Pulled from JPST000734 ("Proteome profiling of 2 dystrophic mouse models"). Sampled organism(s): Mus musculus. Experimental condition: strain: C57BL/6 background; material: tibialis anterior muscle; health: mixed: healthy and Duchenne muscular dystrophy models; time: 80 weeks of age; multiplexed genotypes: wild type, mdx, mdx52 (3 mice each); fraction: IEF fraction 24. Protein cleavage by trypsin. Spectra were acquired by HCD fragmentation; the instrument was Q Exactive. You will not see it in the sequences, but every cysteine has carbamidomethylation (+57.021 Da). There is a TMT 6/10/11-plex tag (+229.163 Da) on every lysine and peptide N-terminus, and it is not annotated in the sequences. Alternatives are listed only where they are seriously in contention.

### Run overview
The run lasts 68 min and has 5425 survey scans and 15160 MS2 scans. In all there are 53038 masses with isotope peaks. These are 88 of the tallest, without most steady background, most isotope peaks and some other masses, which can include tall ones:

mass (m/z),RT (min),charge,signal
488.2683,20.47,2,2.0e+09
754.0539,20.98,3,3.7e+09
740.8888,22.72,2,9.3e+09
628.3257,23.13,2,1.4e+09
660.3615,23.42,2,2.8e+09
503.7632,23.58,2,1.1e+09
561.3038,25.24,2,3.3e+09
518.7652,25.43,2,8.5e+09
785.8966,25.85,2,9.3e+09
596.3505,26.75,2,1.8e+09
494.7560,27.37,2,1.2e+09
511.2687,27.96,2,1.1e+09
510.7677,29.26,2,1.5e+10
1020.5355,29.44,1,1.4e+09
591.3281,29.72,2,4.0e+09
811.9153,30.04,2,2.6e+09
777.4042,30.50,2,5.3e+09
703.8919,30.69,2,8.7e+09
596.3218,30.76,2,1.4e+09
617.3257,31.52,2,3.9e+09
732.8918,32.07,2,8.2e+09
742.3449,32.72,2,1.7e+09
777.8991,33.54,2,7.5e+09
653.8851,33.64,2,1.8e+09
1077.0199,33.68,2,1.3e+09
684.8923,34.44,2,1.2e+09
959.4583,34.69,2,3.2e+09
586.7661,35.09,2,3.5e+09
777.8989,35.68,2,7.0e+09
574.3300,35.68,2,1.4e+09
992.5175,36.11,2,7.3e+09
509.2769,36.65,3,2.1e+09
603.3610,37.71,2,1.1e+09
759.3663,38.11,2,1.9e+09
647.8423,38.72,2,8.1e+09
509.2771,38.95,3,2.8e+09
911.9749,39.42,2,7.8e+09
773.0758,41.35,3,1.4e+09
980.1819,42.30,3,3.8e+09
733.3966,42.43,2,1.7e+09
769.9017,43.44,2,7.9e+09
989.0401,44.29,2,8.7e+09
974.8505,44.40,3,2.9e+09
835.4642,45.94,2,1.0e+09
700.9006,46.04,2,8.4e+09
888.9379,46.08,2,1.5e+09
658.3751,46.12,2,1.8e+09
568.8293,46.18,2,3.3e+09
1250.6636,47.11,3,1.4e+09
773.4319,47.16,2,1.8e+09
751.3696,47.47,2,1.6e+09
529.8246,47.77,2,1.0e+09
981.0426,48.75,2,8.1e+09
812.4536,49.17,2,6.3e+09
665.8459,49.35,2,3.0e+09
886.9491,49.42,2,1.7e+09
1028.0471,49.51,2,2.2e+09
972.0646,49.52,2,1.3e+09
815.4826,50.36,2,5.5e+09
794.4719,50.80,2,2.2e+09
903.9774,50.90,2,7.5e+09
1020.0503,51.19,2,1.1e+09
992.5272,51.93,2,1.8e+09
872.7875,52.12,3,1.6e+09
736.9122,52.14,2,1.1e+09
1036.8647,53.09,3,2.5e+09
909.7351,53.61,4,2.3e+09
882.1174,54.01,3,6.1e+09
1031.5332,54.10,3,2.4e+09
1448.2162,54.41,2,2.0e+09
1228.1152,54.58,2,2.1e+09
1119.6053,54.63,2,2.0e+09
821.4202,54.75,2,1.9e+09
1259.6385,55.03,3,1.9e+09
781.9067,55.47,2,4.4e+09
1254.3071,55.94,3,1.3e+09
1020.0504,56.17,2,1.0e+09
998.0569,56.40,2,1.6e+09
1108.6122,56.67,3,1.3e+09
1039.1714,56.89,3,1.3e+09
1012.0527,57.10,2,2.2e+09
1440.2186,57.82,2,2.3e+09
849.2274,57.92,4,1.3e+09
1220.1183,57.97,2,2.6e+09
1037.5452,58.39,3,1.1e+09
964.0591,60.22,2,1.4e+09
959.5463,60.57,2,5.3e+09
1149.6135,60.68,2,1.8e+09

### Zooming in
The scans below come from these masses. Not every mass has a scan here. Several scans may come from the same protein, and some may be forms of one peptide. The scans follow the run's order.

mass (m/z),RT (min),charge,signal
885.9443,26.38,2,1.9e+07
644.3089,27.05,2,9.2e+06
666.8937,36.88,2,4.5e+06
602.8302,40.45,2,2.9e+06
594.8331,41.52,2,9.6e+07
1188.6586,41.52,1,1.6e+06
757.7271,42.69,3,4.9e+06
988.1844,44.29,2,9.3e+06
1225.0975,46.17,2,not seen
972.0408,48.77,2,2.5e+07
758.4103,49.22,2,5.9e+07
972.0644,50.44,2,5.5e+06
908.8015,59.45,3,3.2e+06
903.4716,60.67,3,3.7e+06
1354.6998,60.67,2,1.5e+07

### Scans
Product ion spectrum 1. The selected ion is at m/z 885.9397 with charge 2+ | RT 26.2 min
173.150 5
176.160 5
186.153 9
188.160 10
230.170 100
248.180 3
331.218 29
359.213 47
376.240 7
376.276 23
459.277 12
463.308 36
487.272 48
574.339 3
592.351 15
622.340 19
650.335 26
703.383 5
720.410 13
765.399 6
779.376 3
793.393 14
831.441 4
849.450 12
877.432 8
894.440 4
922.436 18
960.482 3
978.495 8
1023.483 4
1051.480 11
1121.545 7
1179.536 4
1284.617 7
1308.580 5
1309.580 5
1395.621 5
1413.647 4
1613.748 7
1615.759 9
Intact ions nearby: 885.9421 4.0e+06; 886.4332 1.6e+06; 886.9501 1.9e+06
Matches:
* EQYE[Methyl]EEQESK: 0.90
From: Myosin-2 (Myh2, G3UW82)
Labelled peaks:
230.17: cleaved tag
331.22: a1
359.21: b1
376.28: y1
459.28: a2
463.31: y2
487.27: b2
574.34: y3-H2O
592.35: y3
622.34: a3
650.34: b3
703.38: y4-NH3
720.41: y4
765.40: a4
793.39: b4
831.44: y5-H2O
849.45: y5
877.43: parent-NH3++
894.44: a5
922.44: b5
960.48: y6-H2O
978.50: y6
1023.48: a6
1051.48: b6
1121.55: y7
1179.54: b7
1284.62: y8
1308.58: b8
1309.58: b8 isotope
1395.62: b9

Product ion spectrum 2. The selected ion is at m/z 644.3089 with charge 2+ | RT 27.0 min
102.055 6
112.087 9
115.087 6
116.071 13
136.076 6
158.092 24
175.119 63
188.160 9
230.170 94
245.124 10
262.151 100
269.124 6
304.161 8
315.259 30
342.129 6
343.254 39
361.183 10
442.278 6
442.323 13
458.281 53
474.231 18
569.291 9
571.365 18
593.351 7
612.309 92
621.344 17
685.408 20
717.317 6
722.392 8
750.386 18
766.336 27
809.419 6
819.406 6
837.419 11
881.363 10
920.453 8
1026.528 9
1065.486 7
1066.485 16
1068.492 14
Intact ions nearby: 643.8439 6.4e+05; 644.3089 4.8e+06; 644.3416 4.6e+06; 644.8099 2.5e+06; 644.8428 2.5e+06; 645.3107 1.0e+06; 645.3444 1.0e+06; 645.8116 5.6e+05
Matches:
* LDYESM[Oxidation]ER: 0.99
From: FH1/FH2 domain-containing protein 1 (Fhod1, Q6P9Q4)
Labelled peaks:
102.06: imm(E)
112.09: imm(R-NH3)
136.08: imm(Y)
158.09: y1-NH3
175.12: y1
230.17: cleaved tag
304.16: y2
315.26: a1
343.25: b1
458.28: b2
474.23: y4-CH4SO
593.35: a3
612.31: parent-CH4SO++
621.34: b3
722.39: a4
750.39: b4
766.34: y6-CH4SO
809.42: a5
819.41: b5-H2O
837.42: b5
881.36: y7-CH4SO
920.45: b6-CH4SO

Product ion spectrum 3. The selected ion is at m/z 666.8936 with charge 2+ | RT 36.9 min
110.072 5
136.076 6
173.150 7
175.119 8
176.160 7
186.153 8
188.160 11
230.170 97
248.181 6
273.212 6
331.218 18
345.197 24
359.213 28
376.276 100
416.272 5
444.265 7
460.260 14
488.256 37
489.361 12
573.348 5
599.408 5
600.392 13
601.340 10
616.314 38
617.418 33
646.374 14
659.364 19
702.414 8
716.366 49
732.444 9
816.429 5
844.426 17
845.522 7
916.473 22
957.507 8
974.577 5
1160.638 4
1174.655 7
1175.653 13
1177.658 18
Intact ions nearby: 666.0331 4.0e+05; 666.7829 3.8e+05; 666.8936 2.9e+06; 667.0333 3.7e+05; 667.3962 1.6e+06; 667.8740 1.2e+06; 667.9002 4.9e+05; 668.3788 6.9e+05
Matches:
* EELN[Deamidated]QLK: 0.50
* EEIN[Deamidated]QLK: 0.50
From: Cytospin-A (Specc1l, Q2KN98) (or a close relative)
Labelled peaks for the leading candidate:
230.17: cleaved tag
331.22: a1
359.21: b1
376.28: y1
460.26: a2
488.26: b2
489.36: y2
573.35: a3
599.41: y3-H2O
600.39: y3-NH3
601.34: b3
617.42: y3
716.37: b4
732.44: y4
816.43: a5
844.43: b5
845.52: y5
957.51: b6
974.58: y6

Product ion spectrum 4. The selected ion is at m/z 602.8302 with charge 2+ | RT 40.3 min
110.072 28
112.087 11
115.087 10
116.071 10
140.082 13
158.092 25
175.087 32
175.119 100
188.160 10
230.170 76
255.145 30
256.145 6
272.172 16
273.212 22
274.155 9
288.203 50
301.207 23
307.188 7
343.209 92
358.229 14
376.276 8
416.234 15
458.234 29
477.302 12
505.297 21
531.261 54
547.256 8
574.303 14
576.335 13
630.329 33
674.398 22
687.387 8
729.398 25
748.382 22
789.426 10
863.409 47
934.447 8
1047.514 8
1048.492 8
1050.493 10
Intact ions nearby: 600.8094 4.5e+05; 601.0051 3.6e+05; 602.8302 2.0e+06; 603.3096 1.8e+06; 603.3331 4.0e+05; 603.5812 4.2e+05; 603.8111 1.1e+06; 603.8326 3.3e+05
Matches:
* ADDVVW[Oxidation]VR: 0.75
From: Aspartate--tRNA ligase, cytoplasmic (Dars1, Q922B2), if the peptide is right
Labelled peaks:
112.09: imm(R-NH3)
158.09: y1-NH3
175.12: y1
230.17: cleaved tag
273.21: a1
301.21: b1
416.23: b2
531.26: b3
630.33: b4
674.40: y5
729.40: b5
789.43: y6

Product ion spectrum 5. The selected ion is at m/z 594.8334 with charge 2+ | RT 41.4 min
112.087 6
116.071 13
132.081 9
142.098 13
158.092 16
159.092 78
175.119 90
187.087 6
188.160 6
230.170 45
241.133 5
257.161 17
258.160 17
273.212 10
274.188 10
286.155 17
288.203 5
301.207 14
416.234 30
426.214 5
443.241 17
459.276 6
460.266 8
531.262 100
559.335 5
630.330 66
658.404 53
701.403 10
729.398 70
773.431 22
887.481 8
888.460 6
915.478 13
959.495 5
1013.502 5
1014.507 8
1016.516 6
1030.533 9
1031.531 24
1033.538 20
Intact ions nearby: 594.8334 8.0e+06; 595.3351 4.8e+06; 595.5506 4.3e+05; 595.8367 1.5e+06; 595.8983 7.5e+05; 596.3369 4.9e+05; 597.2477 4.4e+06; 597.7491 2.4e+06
Matches:
* ADDVVWVR: 0.99
From: Aspartate--tRNA ligase, cytoplasmic (Dars1, Q922B2)
Labelled peaks:
112.09: imm(R-NH3)
158.09: y1-NH3
159.09: imm(W)
175.12: y1
230.17: cleaved tag
257.16: y2-NH3
258.16: int VW-CO
273.21: a1
274.19: y2
286.16: int VW
301.21: b1
416.23: b2
443.24: y3-NH3
460.27: y3
531.26: b3
559.34: y4
630.33: b4
658.40: y5
701.40: a5
729.40: b5
773.43: y6
887.48: a6
888.46: y7
915.48: b6

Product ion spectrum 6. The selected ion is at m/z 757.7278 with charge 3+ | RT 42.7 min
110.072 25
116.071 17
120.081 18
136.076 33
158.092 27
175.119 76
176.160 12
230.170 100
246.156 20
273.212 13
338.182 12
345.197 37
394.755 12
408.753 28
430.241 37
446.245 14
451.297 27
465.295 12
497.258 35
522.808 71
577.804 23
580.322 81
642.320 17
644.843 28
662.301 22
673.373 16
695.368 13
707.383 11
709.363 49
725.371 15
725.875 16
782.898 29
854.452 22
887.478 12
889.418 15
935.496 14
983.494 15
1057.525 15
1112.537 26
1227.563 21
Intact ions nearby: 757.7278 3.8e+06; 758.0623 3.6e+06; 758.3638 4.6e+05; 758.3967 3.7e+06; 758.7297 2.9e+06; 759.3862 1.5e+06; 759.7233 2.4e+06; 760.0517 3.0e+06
Matches:
* DKNLDDEEFLQQYR: 0.99
From: Phosducin-like protein (Pdcl, Q9DBX2)
Labelled peaks:
120.08: imm(F)
136.08: imm(Y)
158.09: y1-NH3
175.12: y1
230.17: cleaved tag
338.18: y2
345.20: b1
408.75: b3++
465.30: b4++
522.81: b5++
580.32: b6++
644.84: b7++
707.38: y5
709.36: b8++
782.90: b9++
854.45: y6
983.49: y7
1112.54: y8
1227.56: y9

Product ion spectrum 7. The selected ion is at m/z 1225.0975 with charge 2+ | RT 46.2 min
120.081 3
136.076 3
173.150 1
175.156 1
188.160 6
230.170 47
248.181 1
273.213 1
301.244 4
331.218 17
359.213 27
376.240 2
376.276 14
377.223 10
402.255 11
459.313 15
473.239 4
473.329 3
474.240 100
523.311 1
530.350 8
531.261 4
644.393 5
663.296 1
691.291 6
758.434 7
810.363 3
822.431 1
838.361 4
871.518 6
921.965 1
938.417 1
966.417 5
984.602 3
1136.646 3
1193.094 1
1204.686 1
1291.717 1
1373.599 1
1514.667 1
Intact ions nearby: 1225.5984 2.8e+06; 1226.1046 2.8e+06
Matches:
* EN[Deamidated]GCFQQSGYLLNNAM[Oxidation]K: 0.99
From: Pregnancy zone protein (Pzp, Q61838)
Labelled peaks:
120.08: imm(F)
136.08: imm(Y)
230.17: cleaved tag
331.22: a1
359.21: b1
376.28: y1
459.31: y2-CH4SO
474.24: b2
523.31: y2
530.35: y3-CH4SO
531.26: b3
644.39: y4-CH4SO
663.30: a4
691.29: b4
758.43: y5-CH4SO
810.36: a5
822.43: y5
838.36: b5
871.52: y6-CH4SO
938.42: a6
966.42: b6
984.60: y7-CH4SO
1193.09: parent-CH4SO++
1204.69: y9-CH4SO
1291.72: y10-CH4SO
1514.67: b11

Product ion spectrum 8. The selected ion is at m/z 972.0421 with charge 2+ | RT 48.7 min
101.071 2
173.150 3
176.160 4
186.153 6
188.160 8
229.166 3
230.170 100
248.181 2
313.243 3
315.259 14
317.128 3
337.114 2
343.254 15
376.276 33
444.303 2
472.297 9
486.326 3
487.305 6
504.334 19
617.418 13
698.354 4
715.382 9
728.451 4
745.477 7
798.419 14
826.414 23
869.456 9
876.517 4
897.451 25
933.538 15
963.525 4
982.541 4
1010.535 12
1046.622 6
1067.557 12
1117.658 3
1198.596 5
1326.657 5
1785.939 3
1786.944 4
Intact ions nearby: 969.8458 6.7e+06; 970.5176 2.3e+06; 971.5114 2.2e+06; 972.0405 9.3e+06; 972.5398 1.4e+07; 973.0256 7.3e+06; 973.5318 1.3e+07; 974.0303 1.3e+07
Matches:
* LAANSDH[Oxidation]LMQIQK: 0.85
* LAANSDHLM[Oxidation]QIQK: 0.15
From: Integrator complex subunit 13 (IntS13, Q8QZV7)
Labelled peaks for the leading candidate:
101.07: imm(Q)
230.17: cleaved tag
315.26: a1
343.25: b1
376.28: y1
486.33: y2-H2O
487.31: y2-NH3
504.33: y2
617.42: y3
728.45: y4-NH3
745.48: y4
876.52: y5
963.53: parent-NH3++
1326.66: b10

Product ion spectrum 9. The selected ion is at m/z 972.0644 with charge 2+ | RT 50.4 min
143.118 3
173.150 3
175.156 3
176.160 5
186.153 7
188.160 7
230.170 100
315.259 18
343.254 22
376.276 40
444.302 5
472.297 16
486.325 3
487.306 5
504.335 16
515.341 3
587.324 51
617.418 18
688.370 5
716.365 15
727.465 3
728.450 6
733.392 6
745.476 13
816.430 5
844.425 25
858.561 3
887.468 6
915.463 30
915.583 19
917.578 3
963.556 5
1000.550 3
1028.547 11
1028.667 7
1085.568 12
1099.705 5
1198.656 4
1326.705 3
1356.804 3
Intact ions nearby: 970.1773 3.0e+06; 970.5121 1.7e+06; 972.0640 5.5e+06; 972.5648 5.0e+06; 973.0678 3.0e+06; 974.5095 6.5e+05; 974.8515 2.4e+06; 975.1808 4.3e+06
Matches:
* IEDEQAIGIQLQK: 0.99
From: Myosin-2 (Myh2, G3UW82)
Labelled peaks:
230.17: cleaved tag
315.26: a1
343.25: b1
376.28: y1
444.30: a2
472.30: b2
486.33: y2-H2O
487.31: y2-NH3
504.34: y2
587.32: b3
617.42: y3
688.37: a4
716.37: b4
727.47: y4-H2O
728.45: y4-NH3
745.48: y4
816.43: a5
844.43: b5
858.56: y5
887.47: a6
915.46: b6
915.58: y6
963.56: parent-NH3++
1000.55: a7
1028.55: b7
1028.67: y7
1085.57: b8
1099.71: y8
1198.66: b9
1326.71: b10
1356.80: y10

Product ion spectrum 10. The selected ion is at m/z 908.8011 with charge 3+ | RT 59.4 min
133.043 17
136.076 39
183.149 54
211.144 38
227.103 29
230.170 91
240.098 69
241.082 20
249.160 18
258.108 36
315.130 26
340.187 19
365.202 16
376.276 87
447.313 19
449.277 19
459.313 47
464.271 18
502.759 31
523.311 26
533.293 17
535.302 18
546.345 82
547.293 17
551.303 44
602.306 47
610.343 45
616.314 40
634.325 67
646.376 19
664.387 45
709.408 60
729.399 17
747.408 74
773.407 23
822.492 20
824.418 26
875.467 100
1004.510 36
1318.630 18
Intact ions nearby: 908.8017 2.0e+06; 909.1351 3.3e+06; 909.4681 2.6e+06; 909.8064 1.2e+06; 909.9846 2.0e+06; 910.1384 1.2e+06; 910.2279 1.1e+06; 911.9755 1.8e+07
Matches:
* ETSSLQEQADILYMLYSM[Oxidation]K: 0.99
From: Phosphorylase b kinase regulatory subunit alpha, skeletal muscle isoform (Phka1, P18826)
Labelled peaks:
136.08: imm(Y)
230.17: cleaved tag
315.13: int QAD
376.28: y1
459.31: y2-CH4SO
523.31: y2
546.35: y3-CH4SO
547.29: b3
610.34: y3
616.31: b4-H2O
634.33: b4
709.41: y4-CH4SO
729.40: b5-H2O
747.41: b5
773.41: y4
822.49: y5-CH4SO
875.47: b6
1004.51: b7
1318.63: b10

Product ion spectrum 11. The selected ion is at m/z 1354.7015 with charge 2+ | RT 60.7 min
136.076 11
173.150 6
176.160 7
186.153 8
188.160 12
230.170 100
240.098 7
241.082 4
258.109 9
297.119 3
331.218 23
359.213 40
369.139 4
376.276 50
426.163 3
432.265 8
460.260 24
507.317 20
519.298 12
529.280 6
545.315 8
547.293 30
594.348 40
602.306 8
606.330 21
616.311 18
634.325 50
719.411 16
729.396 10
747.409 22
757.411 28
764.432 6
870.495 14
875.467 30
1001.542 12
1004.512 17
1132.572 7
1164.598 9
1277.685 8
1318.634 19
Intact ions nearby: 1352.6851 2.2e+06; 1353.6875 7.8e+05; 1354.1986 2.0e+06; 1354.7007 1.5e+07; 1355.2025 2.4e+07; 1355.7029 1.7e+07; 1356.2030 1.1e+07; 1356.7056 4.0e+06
Compared with scan 10, this peptide measures about 15.99 Da lighter. Shared peaks include that scan's b3, b4, b5, b6, b7, b10 and y1. Shifted by that mass: that scan's y2 to 507.32, y3 to 594.35, y4 to 757.41.
Matches:
* ETSSLQEQADILYMLYSMK: 0.99
From: Phosphorylase b kinase regulatory subunit alpha, skeletal muscle isoform (Phka1, P18826)
Labelled peaks:
136.08: imm(Y)
230.17: cleaved tag
240.10: int QE-H2O
258.11: int QE
331.22: a1
359.21: b1
376.28: y1
432.27: a2
460.26: b2
507.32: y2
519.30: a3
529.28: b3-H2O
547.29: b3
594.35: y3
606.33: a4
616.31: b4-H2O
634.33: b4
719.41: a5
729.40: b5-H2O
747.41: b5
757.41: y4
870.50: y5
875.47: b6
1001.54: y6
1004.51: b7
1132.57: b8
1164.60: y7
1277.69: y8
1318.63: b10

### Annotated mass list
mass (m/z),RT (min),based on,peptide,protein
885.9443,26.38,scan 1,EQYE[Methyl]EEQESK,Myh2
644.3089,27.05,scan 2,LDYESM[Oxidation]ER,Fhod1
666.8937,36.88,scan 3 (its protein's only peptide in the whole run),EELN[Deamidated]QLK (I or L uncertain),Specc1l (or a close relative) (rests on one peptide)
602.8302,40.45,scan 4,ADDVVW[Oxidation]VR (uncertain),"Dars1, if the peptide is right"
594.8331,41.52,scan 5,ADDVVWVR,Dars1
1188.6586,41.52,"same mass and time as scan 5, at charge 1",ADDVVWVR,Dars1
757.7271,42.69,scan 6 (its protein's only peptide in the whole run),DKNLDDEEFLQQYR,Pdcl (rests on one peptide)
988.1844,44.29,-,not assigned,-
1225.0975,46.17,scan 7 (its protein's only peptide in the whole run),EN[Deamidated]GCFQQSGYLLNNAM[Oxidation]K,Pzp (rests on one peptide)
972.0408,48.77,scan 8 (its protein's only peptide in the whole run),LAANSDH[Oxidation]LMQIQK (site uncertain),IntS13 (rests on one peptide)
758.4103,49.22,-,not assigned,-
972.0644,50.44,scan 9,IEDEQAIGIQLQK,Myh2
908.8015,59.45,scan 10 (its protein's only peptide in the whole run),ETSSLQEQADILYMLYSM[Oxidation]K,Phka1 (rests on one peptide)
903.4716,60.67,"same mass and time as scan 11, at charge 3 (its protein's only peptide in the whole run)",ETSSLQEQADILYMLYSMK,Phka1 (rests on one peptide)
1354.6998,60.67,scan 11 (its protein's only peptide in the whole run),ETSSLQEQADILYMLYSMK,Phka1 (rests on one peptide)

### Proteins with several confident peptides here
- Scans 1 and 9: 2 peptides of Myosin-2 (Myh2, G3UW82). These scans cover residues 1101-1113 and 1352-1361 of its 1942 residues.